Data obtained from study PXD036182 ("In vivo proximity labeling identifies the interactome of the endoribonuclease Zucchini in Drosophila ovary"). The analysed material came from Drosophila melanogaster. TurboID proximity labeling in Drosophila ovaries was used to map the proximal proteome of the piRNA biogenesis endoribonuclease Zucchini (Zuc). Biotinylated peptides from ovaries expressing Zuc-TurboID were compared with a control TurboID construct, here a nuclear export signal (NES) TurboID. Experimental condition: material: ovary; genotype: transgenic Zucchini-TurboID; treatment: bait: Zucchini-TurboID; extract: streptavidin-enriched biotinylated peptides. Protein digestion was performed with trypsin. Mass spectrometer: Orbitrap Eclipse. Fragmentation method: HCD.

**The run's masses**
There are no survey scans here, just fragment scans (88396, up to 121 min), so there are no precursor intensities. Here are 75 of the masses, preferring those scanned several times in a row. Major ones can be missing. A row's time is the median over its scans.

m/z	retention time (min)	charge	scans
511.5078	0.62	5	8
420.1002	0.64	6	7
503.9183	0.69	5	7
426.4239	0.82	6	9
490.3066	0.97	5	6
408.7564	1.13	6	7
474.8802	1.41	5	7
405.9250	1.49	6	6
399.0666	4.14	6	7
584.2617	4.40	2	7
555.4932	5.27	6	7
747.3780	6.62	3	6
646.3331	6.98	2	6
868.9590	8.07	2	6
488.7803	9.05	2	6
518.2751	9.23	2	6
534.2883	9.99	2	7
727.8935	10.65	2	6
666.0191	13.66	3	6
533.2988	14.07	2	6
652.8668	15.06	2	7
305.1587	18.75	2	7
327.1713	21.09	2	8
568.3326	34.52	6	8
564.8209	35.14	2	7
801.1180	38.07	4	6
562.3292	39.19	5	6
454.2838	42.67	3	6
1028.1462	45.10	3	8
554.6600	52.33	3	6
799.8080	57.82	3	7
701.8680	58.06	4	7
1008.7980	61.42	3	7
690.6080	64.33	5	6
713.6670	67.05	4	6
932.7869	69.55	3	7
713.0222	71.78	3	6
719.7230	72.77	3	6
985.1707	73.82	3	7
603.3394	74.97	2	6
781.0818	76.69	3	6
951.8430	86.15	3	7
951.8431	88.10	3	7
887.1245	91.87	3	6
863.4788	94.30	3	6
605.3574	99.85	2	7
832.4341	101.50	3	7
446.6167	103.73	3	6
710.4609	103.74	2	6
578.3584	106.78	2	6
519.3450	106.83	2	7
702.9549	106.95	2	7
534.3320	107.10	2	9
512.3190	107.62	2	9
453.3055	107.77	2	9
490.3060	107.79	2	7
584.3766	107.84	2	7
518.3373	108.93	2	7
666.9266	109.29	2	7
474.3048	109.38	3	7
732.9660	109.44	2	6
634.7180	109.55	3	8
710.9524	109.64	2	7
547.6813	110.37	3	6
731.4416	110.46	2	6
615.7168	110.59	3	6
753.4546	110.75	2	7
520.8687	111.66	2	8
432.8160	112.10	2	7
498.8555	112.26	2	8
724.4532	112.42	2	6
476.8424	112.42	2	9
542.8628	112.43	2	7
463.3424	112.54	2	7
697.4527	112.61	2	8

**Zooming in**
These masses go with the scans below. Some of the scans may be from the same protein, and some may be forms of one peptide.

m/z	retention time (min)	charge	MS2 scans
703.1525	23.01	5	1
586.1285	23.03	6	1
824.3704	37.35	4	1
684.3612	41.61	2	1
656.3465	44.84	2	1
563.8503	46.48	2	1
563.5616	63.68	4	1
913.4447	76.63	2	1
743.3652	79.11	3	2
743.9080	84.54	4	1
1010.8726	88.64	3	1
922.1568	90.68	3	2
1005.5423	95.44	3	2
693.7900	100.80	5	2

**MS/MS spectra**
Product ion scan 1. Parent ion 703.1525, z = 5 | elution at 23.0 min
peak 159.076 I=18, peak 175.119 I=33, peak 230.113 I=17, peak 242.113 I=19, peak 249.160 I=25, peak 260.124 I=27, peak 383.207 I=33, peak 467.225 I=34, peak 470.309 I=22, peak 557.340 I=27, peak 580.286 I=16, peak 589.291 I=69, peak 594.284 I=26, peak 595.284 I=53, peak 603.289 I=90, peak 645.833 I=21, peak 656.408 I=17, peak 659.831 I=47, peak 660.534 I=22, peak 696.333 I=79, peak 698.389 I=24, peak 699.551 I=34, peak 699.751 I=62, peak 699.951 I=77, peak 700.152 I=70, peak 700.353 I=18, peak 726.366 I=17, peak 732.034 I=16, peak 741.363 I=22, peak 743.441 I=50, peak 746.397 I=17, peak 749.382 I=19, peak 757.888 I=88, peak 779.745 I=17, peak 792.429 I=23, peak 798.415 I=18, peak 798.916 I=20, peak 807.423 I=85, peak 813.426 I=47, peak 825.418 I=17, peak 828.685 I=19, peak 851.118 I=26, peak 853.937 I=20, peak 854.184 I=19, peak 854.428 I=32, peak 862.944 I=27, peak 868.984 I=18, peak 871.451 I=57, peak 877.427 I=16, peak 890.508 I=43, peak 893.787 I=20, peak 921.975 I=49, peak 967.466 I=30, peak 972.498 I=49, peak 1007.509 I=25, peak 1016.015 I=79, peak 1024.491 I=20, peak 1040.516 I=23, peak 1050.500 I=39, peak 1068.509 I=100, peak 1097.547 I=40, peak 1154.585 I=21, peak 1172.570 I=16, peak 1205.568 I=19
Fragment ions: 175.119: y1 | 230.113: internal TQ | 467.225: y3 | 594.284: b10-H2O++ | 595.284: y4 | 603.289: b10++ | 659.831: b11++ | 696.333: y5 | 699.551: prec-H2O^5 | 699.751: prec-NH3^5 | 699.951: prec-NH3^5 13C | 700.152: prec-NH3^5 13C2 | 700.353: prec-NH3^5 13C3 | 732.034: y18+++ | 741.363: b12++ | 749.382: y12-NH3++ | 757.888: y12++ | 798.415: y13-H2O++ | 798.916: y13-NH3++ | 807.423: y13++ | 862.944: y14-NH3++ | 871.451: y14++ | 893.787: b23+++ | 921.975: y15++ | 967.466: b8 | 972.498: y16++ | 1007.509: y25+++ | 1016.015: y17++ | 1040.516: a9 | 1050.500: b9-H2O | 1068.509: b9 | 1097.547: y18++ | 1172.570: y9 | 1205.568: b10
Ranking:
1) VDYNRVGYTHLYSTTQVSVRPLEHTQYER [0.99]
Likely also present: TGTITTFKDAHNMKVM[Oxidation]KFSVSPVVR (4+), giving 159.076: b2 | 260.124: b3 | 470.309: y4 | 557.340: y5 | 656.408: y6 | 743.441: y7 | 890.508: y8

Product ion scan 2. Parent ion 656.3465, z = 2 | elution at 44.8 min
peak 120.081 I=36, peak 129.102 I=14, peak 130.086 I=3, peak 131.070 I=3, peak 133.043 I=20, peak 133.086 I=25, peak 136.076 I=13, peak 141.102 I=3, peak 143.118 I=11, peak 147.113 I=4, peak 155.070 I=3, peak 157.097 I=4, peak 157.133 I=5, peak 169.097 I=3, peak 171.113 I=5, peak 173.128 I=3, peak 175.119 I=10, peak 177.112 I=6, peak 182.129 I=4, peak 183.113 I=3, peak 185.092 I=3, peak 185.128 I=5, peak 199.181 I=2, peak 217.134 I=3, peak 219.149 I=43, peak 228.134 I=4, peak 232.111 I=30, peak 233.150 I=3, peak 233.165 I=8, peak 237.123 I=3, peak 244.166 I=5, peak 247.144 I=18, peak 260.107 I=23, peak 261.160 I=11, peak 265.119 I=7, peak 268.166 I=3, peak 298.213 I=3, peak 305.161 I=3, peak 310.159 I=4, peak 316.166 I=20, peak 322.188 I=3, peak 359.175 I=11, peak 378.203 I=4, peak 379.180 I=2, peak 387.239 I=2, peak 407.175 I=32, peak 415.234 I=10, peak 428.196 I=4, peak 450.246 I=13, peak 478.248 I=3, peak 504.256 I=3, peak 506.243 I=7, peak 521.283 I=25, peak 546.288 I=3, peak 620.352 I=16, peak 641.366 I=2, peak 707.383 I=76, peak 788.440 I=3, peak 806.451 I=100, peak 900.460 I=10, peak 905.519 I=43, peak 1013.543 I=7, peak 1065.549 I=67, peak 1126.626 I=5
Fragment ions: 120.081: imm. F | 133.043: imm. C(cam) | 143.118: internal VA-CO | 171.113: internal VA | 175.119: y1 | 219.149: a2 | 228.134: internal VAG | 232.111: internal VC[Carbamidomethyl]-CO | 247.144: b2 | 260.107: internal VC[Carbamidomethyl] | 305.161: y2-NH3 | 322.188: y2 | 359.175: internal VC[Carbamidomethyl]V | 379.180: a3 | 407.175: b3 | 450.246: y4 | 478.248: a4 | 504.256: y5-NH3 | 506.243: b4 | 521.283: y5 | 620.352: y6 | 707.383: y7 | 788.440: y8-H2O | 806.451: y8 | 905.519: y9 | 1065.549: y10
Ranking:
1) FVC[Carbamidomethyl]VVSVAGAFR [0.99]

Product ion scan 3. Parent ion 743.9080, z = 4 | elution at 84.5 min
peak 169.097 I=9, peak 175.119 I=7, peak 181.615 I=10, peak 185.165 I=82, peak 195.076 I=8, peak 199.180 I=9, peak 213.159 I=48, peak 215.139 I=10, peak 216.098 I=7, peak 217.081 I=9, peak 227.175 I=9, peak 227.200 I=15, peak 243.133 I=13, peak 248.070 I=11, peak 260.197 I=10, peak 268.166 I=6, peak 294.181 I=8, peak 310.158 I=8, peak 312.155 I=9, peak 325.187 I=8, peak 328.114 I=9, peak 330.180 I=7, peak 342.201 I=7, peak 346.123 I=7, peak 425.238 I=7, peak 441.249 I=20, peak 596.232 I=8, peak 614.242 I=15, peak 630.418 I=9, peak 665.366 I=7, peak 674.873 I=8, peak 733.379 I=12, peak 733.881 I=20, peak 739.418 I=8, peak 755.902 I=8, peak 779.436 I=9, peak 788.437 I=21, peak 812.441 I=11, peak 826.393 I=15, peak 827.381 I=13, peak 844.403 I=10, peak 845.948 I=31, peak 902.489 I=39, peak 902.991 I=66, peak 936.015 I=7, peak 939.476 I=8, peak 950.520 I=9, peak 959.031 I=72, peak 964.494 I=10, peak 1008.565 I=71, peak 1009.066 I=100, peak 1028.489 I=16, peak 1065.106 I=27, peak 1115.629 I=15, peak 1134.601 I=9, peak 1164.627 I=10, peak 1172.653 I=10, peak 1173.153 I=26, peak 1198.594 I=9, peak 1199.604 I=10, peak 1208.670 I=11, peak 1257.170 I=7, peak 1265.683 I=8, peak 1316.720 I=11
Fragment ions: 185.165: a2 | 199.180: internal LL-CO | 213.159: b2 | 215.139: internal TL | 216.098: internal NT | 217.081: internal TD | 227.175: internal LL | 243.133: internal LE | 294.181: y2 | 328.114: internal ETD-H2O | 342.201: b3 | 346.123: internal ETD | 425.238: b4-H2O | 441.249: y3 | 674.873: y11++ | 779.436: y13-H2O++ | 788.437: y13++ | 826.393: b8-H2O | 827.381: b8-NH3 | 844.403: b8 | 845.948: y14++ | 902.489: y15++ | 902.991: y15++ 13C | 939.476: b9-H2O | 950.520: y16-NH3++ | 959.031: y16++ | 1008.565: y17++ | 1009.066: y17++ 13C | 1065.106: y18++ | 1115.629: y19++ | 1172.653: y20++ | 1173.153: y20++ 13C | 1257.170: y22-NH3++ | 1265.683: y22++
Ranking:
1) VLETDANTLVLLDNLAIRETHSIFFK [0.99]

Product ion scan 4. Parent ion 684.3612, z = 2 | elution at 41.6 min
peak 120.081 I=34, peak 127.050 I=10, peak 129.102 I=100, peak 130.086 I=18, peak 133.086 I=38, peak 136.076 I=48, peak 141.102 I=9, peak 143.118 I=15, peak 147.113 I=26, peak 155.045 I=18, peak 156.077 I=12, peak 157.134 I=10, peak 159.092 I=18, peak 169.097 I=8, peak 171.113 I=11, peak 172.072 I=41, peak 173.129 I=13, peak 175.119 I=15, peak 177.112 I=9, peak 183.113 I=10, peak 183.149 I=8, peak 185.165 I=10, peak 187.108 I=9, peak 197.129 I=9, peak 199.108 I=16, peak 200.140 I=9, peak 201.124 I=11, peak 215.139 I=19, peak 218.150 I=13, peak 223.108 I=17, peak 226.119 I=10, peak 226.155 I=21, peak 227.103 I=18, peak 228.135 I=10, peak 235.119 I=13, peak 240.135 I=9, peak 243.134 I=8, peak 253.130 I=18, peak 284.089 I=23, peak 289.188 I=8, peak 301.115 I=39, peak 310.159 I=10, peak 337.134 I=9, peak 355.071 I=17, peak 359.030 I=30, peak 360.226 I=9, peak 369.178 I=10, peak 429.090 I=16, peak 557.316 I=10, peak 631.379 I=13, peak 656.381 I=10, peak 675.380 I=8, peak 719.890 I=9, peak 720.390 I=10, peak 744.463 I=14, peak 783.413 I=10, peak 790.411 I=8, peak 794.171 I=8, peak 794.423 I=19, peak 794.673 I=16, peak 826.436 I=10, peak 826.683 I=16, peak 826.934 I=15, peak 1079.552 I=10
Fragment ions: 129.102: y1-H2O | 130.086: y1-NH3 | 147.113: y1 | 200.140: y2-H2O | 201.124: y2-NH3 | 218.150: y2 | 289.188: y3 | 360.226: y4 | 631.379: y7 | 744.463: y8 | 1079.552: b11
Ranking:
1) TAEANHLTAVAAAK [0.80]

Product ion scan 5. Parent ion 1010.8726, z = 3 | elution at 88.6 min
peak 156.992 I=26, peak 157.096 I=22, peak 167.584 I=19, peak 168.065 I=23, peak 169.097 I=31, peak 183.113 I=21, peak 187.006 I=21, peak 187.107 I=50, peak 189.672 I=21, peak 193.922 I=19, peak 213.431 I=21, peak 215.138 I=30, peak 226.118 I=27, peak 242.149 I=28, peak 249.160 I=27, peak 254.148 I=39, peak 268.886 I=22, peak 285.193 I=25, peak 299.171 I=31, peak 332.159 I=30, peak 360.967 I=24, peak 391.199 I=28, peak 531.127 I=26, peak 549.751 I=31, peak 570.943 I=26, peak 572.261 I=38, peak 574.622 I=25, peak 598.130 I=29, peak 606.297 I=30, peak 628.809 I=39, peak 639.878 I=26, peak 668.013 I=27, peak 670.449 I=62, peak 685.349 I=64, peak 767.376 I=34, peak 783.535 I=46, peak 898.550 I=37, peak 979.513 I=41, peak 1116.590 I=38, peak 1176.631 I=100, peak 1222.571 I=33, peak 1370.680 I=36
Fragment ions: 242.149: b2 | 299.171: b3 | 572.261: b10++ | 628.809: b11++ | 670.449: y6 | 685.349: b12++ | 783.535: y7 | 898.550: y8 | 1176.631: y10
Ranking:
1) LQGAQC[Carbamidomethyl]KNNELLLASTIM[Oxidation]MDLPVTILK [0.50]
2) LQGAQC[Carbamidomethyl]KNNELLLASTIMM[Oxidation]DLPVTILK [0.35]
The peaks do not settle the modification site.

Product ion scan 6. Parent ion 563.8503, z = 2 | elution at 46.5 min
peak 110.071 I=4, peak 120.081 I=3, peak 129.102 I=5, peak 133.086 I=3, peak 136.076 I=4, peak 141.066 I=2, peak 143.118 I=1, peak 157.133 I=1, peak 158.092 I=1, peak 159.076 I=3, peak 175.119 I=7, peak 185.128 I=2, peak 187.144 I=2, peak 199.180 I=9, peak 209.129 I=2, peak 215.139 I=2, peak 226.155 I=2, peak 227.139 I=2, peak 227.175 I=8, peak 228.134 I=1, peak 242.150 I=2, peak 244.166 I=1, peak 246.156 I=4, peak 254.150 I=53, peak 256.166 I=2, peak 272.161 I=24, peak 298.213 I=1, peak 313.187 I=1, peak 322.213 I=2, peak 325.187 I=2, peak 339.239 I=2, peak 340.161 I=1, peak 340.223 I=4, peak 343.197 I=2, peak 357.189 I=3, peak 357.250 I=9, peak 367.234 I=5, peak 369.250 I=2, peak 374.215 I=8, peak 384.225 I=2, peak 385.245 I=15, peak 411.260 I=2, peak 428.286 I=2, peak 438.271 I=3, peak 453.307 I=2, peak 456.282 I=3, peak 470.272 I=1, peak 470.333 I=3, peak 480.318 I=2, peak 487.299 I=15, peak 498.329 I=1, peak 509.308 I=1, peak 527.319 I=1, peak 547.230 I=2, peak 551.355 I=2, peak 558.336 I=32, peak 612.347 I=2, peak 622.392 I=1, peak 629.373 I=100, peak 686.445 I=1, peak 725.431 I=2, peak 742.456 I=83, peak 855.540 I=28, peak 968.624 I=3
Fragment ions: 141.066: b2-H2O | 157.133: internal IA-CO | 158.092: y1-NH3 | 159.076: b2 | 175.119: y1 | 185.128: internal IA | 187.144: internal TL-CO | 199.180: internal LL-CO | 215.139: internal TL | 227.175: internal LL | 242.150: internal LQ | 244.166: a3 | 246.156: y2 | 254.150: b3-H2O | 256.166: internal IAA | 272.161: b3 | 298.213: internal LIA | 313.187: internal ALQ | 357.189: y3-NH3 | 357.250: a4 | 367.234: b4-H2O | 369.250: internal LIAA | 374.215: y3 | 384.225: internal AALQ | 385.245: b4 | 470.272: y4-NH3 | 470.333: a5 | 480.318: b5-H2O | 487.299: y4 | 498.329: b5 | 551.355: b6-H2O | 558.336: y5 | 612.347: y6-NH3 | 622.392: b7-H2O | 629.373: y6 | 725.431: y7-NH3 | 742.456: y7 | 855.540: y8 | 968.624: y9
Ranking:
1) GTLLIAALQAR [0.99]

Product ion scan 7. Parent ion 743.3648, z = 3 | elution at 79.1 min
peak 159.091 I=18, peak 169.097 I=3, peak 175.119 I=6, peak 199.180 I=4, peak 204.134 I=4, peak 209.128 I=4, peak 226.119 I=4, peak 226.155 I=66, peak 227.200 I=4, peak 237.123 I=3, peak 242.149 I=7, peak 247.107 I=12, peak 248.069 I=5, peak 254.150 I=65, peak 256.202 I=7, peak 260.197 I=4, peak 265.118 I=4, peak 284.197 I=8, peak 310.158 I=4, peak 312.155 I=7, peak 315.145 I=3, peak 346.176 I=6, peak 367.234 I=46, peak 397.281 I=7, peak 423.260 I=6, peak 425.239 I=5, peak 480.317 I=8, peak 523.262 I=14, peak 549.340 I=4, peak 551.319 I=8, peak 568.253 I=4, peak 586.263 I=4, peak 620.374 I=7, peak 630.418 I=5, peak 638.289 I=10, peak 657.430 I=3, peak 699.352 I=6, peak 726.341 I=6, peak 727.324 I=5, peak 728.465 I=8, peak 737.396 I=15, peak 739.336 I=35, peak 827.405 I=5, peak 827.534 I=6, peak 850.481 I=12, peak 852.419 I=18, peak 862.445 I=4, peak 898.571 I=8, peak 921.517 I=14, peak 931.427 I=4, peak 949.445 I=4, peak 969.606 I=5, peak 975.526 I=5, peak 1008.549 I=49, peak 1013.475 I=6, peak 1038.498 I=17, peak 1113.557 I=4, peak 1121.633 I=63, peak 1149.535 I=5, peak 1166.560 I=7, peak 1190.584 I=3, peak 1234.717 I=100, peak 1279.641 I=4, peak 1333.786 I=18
Fragment ions: 159.091: imm. W | 175.119: y1 | 226.119: internal PAG | 237.123: a2 | 247.107: b2-H2O | 265.118: b2 | 346.176: b3-H2O | 523.262: y4 | 586.263: internal PAGC[Carbamidomethyl]TV | 638.289: y5 | 739.336: y6 | 852.419: y7 | 931.427: b9-H2O | 949.445: b9 | 1038.498: y8 | 1149.535: y9-NH3 | 1166.560: y9 | 1190.584: b11 | 1279.641: y10
Ranking:
1) YTVPAGC[Carbamidomethyl]TVIQWITDFSNR [0.99]

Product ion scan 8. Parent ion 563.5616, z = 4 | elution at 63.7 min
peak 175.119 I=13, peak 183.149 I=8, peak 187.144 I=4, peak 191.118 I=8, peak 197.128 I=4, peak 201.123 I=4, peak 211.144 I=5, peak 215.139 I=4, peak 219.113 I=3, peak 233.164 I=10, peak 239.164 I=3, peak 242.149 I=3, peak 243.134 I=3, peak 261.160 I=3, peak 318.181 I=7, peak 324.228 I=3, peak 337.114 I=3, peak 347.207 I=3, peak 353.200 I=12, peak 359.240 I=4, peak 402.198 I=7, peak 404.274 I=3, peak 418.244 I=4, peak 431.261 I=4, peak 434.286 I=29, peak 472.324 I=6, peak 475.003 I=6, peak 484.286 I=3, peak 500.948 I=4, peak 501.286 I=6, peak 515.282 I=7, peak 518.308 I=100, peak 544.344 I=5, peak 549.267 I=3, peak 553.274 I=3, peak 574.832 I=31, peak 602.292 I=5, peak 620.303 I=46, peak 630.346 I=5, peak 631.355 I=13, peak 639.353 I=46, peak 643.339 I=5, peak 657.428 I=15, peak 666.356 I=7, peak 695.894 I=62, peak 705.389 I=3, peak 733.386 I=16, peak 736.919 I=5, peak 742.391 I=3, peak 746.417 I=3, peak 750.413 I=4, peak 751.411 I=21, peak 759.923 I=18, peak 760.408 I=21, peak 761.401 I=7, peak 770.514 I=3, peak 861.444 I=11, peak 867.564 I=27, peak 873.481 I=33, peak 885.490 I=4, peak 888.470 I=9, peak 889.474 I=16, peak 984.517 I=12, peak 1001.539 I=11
Fragment ions: 175.119: y1 | 191.118: a2 | 215.139: internal LE-CO | 219.113: b2 | 242.149: internal IQ | 243.134: internal LE | 347.207: b3 | 402.198: internal KASD | 418.244: b4 | 484.286: internal VRID | 501.286: y4-NH3 | 518.308: y4 | 574.832: y9++ | 602.292: b6-H2O | 620.303: b6 | 630.346: y10-H2O++ | 639.353: y10++ | 666.356: b12-H2O++ | 695.894: y11++ | 705.389: a7 | 733.386: b7 | 746.417: y6 | 751.411: y12-NH3++ | 759.923: y12++ | 861.444: b8 | 885.490: y7-NH3
Ranking:
1) AFKASDIQLEFVRIDPFVR [0.99]
Likely also present: FLPILLGVGAK (2+), giving 261.160: b2 | 431.261: y5 | 544.344: y6 | 657.428: y7 | 770.514: y8 | 867.564: y9

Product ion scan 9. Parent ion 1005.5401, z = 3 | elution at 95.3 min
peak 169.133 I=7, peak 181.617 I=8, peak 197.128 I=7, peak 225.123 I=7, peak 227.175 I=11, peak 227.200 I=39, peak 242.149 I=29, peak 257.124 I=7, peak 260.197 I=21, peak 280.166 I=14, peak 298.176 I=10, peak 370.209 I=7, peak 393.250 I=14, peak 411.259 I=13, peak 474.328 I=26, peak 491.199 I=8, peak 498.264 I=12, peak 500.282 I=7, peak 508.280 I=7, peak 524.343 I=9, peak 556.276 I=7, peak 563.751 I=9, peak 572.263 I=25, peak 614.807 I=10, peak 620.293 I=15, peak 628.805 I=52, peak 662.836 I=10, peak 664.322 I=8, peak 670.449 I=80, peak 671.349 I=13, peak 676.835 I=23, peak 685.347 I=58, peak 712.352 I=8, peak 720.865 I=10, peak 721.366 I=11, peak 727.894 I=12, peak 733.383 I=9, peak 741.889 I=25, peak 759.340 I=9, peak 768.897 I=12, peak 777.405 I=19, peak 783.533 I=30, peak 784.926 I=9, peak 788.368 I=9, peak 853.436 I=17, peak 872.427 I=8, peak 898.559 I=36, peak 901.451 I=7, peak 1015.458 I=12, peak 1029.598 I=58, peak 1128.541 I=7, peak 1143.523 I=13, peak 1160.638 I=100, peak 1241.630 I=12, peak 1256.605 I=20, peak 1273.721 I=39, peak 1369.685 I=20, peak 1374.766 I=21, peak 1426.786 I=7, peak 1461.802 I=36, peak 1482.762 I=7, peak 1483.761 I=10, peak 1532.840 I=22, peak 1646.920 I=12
Fragment ions: 169.133: internal PV-CO | 197.128: internal PV | 225.123: b2-NH3 | 227.175: internal LL | 242.149: b2 | 257.124: internal QGA | 260.197: y2 | 280.166: internal PVT-H2O | 298.176: internal PVT | 370.209: b4 | 411.259: internal LPVT | 474.328: y4 | 491.199: internal IMMD | 498.264: b5 | 524.343: internal PVTIL | 563.751: b10-NH3++ | 572.263: b10++ | 620.293: b11-NH3++ | 628.805: b11++ | 670.449: y6 | 676.835: b12-NH3++ | 685.347: b12++ | 733.383: b13-NH3++ | 741.889: b13++ | 768.897: b14-NH3++ | 777.405: b14++ | 783.533: y7 | 898.559: y8 | 1029.598: y9 | 1143.523: b10 | 1160.638: y10 | 1256.605: b11 | 1273.721: y11 | 1369.685: b12 | 1374.766: y12 | 1461.802: y13 | 1482.762: b13 | 1483.761: b13 13C | 1532.840: y14
Ranking:
1) LQGAQC[Carbamidomethyl]KNNELLLASTIMMDLPVTILK [0.99]

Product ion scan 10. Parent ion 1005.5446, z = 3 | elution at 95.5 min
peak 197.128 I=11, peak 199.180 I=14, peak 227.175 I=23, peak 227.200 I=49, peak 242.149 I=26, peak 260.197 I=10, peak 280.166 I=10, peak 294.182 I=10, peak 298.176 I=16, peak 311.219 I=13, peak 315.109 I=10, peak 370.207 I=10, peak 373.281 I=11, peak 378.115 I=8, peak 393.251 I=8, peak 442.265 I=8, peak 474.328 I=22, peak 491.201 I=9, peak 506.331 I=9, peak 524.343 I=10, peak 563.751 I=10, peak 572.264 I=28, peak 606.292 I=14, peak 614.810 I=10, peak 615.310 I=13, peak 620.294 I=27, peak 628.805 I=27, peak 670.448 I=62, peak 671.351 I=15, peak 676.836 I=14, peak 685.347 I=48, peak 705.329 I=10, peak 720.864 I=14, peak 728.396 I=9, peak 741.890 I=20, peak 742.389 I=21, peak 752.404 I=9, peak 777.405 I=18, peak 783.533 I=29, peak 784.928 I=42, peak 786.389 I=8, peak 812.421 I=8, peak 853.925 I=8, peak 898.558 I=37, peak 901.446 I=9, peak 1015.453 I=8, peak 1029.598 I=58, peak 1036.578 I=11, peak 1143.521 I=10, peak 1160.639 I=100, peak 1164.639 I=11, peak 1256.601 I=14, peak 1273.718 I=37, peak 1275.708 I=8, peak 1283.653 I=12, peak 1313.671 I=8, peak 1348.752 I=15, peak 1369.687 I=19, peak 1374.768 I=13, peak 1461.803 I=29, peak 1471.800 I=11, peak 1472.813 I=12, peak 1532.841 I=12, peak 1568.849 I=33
The same precursor as scan 9 and at about the same time. Recurring here: that scan's y7, y8, y9, y10, y11, y12, y13 and y14.
Fragment ions: 197.128: internal PV | 199.180: internal LL-CO | 227.175: internal LL | 242.149: b2 | 260.197: y2 | 280.166: internal PVT-H2O | 298.176: internal PVT | 370.207: b4 | 373.281: y3 | 378.115: internal MMD | 474.328: y4 | 491.201: internal IMMD | 524.343: internal PVTIL | 563.751: b10-NH3++ | 572.264: b10++ | 620.294: b11-NH3++ | 628.805: b11++ | 670.448: y6 | 676.836: b12-NH3++ | 685.347: b12++ | 741.890: b13++ | 742.389: b13++ 13C | 777.405: b14++ | 783.533: y7 | 786.389: b7 | 898.558: y8 | 1029.598: y9 | 1143.521: b10 | 1160.639: y10 | 1256.601: b11 | 1273.718: y11 | 1369.687: b12 | 1374.768: y12 | 1461.803: y13 | 1532.841: y14
Ranking:
1) LQGAQC[Carbamidomethyl]KNNELLLASTIMMDLPVTILK [0.99]

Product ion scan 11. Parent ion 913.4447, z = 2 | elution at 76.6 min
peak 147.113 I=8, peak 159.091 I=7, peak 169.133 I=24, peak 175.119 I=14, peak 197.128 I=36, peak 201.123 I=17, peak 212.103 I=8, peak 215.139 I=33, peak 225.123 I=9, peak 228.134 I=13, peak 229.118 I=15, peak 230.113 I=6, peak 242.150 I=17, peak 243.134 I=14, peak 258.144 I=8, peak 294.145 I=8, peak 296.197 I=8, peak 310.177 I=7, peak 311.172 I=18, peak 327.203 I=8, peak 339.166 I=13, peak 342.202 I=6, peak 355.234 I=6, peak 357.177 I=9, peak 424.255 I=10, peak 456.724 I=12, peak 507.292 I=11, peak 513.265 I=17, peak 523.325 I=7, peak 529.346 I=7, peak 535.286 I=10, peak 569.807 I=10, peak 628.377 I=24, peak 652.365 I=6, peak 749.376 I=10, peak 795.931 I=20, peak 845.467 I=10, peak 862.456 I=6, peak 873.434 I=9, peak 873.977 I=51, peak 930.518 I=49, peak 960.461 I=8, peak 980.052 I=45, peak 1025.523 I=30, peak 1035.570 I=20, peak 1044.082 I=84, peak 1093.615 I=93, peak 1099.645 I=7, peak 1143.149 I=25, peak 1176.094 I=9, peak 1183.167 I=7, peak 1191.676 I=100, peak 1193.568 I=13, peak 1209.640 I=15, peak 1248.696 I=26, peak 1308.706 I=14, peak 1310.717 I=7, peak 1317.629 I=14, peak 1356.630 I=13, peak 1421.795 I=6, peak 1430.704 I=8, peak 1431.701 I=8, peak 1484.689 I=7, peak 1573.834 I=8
Fragment ions: 147.113: y1 | 201.123: a2 | 229.118: b2 | 310.177: y2 | 342.202: b3 | 1193.568: y9 | 1356.630: y10 | 1484.689: y11
Ranking:
1) DLIQYFQSYMNIYK [0.90]
Likely also present: EINPVVQVLGVGYDRTLGGLEIQLR (3+), giving 175.119: y1 | 243.134: b2 | 357.177: b3 | 529.346: y4 | 652.365: b6 | 1099.645: y10

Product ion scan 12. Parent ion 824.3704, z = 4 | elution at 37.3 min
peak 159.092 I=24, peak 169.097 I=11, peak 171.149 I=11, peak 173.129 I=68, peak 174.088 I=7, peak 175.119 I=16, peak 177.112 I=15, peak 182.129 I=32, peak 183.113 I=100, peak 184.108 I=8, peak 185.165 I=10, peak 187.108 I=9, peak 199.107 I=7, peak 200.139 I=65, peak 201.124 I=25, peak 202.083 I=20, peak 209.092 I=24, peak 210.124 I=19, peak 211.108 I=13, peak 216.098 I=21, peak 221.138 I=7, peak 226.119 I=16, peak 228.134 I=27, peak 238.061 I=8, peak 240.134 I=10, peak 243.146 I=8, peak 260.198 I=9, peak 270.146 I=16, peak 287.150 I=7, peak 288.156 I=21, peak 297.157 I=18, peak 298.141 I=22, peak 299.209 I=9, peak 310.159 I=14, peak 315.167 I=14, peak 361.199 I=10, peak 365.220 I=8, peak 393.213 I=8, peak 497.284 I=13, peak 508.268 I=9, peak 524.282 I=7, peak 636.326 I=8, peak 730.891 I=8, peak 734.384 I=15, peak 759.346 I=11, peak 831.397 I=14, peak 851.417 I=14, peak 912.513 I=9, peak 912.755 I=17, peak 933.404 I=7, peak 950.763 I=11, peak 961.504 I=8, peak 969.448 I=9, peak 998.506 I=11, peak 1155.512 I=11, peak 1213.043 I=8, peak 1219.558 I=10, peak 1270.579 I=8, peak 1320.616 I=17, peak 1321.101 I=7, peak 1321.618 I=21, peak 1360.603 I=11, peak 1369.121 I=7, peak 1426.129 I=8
Fragment ions: no assignments
Ranking: no peptide assigned

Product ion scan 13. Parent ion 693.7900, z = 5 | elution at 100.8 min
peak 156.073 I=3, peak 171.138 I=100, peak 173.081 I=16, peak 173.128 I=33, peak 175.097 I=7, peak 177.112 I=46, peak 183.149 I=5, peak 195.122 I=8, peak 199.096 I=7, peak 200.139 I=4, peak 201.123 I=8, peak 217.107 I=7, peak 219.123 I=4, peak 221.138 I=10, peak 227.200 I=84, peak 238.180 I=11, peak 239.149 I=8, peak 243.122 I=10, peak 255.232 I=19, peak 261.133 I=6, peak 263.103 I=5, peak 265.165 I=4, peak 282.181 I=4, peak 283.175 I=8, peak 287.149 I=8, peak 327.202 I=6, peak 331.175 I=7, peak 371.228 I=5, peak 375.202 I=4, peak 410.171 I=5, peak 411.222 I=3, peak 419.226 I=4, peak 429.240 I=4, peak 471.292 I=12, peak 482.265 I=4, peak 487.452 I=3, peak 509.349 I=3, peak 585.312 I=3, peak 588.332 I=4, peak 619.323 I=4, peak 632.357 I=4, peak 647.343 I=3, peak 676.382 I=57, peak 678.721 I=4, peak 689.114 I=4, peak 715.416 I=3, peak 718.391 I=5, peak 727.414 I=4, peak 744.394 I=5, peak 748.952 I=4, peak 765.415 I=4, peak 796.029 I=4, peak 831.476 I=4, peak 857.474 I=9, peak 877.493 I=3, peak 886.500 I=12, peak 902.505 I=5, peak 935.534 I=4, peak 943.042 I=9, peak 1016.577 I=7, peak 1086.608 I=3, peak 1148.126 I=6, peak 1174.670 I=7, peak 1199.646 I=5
Fragment ions: no assignments
Ranking: unidentified

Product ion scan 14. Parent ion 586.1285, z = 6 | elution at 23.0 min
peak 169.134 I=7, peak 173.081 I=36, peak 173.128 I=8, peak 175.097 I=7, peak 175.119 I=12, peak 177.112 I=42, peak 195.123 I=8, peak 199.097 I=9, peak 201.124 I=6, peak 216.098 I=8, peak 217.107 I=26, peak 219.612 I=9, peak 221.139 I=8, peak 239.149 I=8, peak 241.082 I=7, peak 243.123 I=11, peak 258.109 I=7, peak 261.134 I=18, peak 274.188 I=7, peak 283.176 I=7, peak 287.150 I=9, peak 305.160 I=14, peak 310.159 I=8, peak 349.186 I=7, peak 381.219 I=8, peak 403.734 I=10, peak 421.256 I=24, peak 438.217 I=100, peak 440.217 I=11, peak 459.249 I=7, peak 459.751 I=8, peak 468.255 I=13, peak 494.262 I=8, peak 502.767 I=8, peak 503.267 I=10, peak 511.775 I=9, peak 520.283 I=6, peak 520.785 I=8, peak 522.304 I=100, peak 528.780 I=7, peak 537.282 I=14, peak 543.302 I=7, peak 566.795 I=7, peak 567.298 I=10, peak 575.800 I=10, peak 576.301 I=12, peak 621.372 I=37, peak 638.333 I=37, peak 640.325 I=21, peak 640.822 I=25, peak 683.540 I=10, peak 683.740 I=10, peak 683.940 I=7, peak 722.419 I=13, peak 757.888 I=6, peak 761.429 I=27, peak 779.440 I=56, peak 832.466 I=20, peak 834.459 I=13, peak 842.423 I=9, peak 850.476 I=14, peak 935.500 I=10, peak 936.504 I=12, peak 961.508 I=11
Fragment ions: 175.119: y1 | 440.217: b11+++ | 757.888: y12++
Ranking:
1) VDYNRVGYTHLYSTTQVSVRPLEHTQYER [0.60]

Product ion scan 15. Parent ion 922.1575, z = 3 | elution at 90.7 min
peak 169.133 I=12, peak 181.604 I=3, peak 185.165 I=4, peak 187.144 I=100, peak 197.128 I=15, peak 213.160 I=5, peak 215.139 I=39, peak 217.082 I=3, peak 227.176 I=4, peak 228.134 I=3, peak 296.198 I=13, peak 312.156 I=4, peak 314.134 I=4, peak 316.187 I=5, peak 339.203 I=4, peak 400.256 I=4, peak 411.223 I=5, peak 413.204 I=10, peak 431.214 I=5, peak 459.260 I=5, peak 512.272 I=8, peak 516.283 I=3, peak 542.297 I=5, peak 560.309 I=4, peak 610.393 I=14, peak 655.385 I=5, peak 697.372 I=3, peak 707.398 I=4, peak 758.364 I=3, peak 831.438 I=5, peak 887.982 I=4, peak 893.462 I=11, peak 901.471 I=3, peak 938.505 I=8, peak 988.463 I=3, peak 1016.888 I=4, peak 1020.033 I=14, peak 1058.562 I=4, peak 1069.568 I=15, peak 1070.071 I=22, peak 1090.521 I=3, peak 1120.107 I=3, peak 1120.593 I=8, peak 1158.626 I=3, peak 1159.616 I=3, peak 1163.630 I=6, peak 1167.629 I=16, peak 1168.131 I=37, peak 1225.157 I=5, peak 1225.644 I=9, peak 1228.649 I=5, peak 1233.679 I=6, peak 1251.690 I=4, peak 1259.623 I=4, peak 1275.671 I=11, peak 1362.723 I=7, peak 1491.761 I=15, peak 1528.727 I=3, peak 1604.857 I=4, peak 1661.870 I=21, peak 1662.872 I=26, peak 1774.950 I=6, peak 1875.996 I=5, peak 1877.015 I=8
Fragment ions: 185.165: internal LV-CO | 187.144: a2 | 197.128: b2-H2O | 213.160: internal LV | 215.139: b2 | 217.082: internal TD | 228.134: internal VQ | 296.198: internal PVV | 312.156: internal DPV | 314.134: internal TDP | 316.187: b3 | 411.223: internal DPVV | 413.204: b4-H2O | 431.214: b4 | 459.260: internal PVVY | 560.309: internal PVVYT | 707.398: y5 | 831.438: y14++ | 887.982: y15++ | 893.462: y7 | 938.505: y16++ | 1020.033: y17++ | 1069.568: y18++ | 1070.071: y18++ 13C | 1120.593: y9 | 1158.626: y20-H2O++ | 1167.629: y20++ | 1168.131: y20++ 13C | 1225.157: y21++ | 1233.679: y10 | 1275.671: y22++ | 1362.723: y11 | 1491.761: y12 | 1604.857: y13 | 1661.870: y14 | 1662.872: y14 13C | 1774.950: y15 | 1875.996: y16 | 1877.015: y16 13C
Ranking:
1) TITDPVVYTIGIEELVQGEWRAFK [0.99]

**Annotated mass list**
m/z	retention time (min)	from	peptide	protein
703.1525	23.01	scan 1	VDYNRVGYTHLYSTTQVSVRPLEHTQYER	Ost48
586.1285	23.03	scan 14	VDYNRVGYTHLYSTTQVSVRPLEHTQYER (uncertain)	Ost48, if the peptide is right
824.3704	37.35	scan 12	not assigned	-
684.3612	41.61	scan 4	TAEANHLTAVAAAK (uncertain)	atl, if the peptide is right
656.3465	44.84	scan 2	FVC[Carbamidomethyl]VVSVAGAFR	atl
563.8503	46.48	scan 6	GTLLIAALQAR	Ost48
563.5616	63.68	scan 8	AFKASDIQLEFVRIDPFVR	Ost48
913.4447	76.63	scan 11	DLIQYFQSYMNIYK	atl
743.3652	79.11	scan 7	YTVPAGC[Carbamidomethyl]TVIQWITDFSNR	Dhc64C
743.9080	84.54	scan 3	VLETDANTLVLLDNLAIRETHSIFFK	Ost48
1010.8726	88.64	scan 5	LQGAQC[Carbamidomethyl]KNNELLLASTIM[Oxidation]MDLPVTILK (site uncertain)	Dhc64C
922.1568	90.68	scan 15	TITDPVVYTIGIEELVQGEWRAFK	Ost48
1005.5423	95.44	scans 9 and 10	LQGAQC[Carbamidomethyl]KNNELLLASTIMMDLPVTILK	Dhc64C
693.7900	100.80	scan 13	not assigned	-

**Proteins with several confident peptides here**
- Scans 1, 3, 6, 8 and 15: 5 peptides of Dolichyl-diphosphooligosaccharide--protein glycosyltransferase 48 kDa subunit (Ost48, Q24319). These scans cover residues 19-44, 223-233, 309-348 and 376-404 of its 449 residues. Scan 14 may belong here too.
- Scans 2 and 11: 2 peptides of Atlastin (atl, Q9VC57). These scans cover residues 37-48 and 299-312 of its 541 residues. Scan 4 may belong here too.
- Scans 5, 7, 9 and 10: 2 peptides of Dynein heavy chain, cytoplasmic (Dhc64C, P37276). These scans cover residues 4457-4475 and 4556-4582 of its 4639 residues.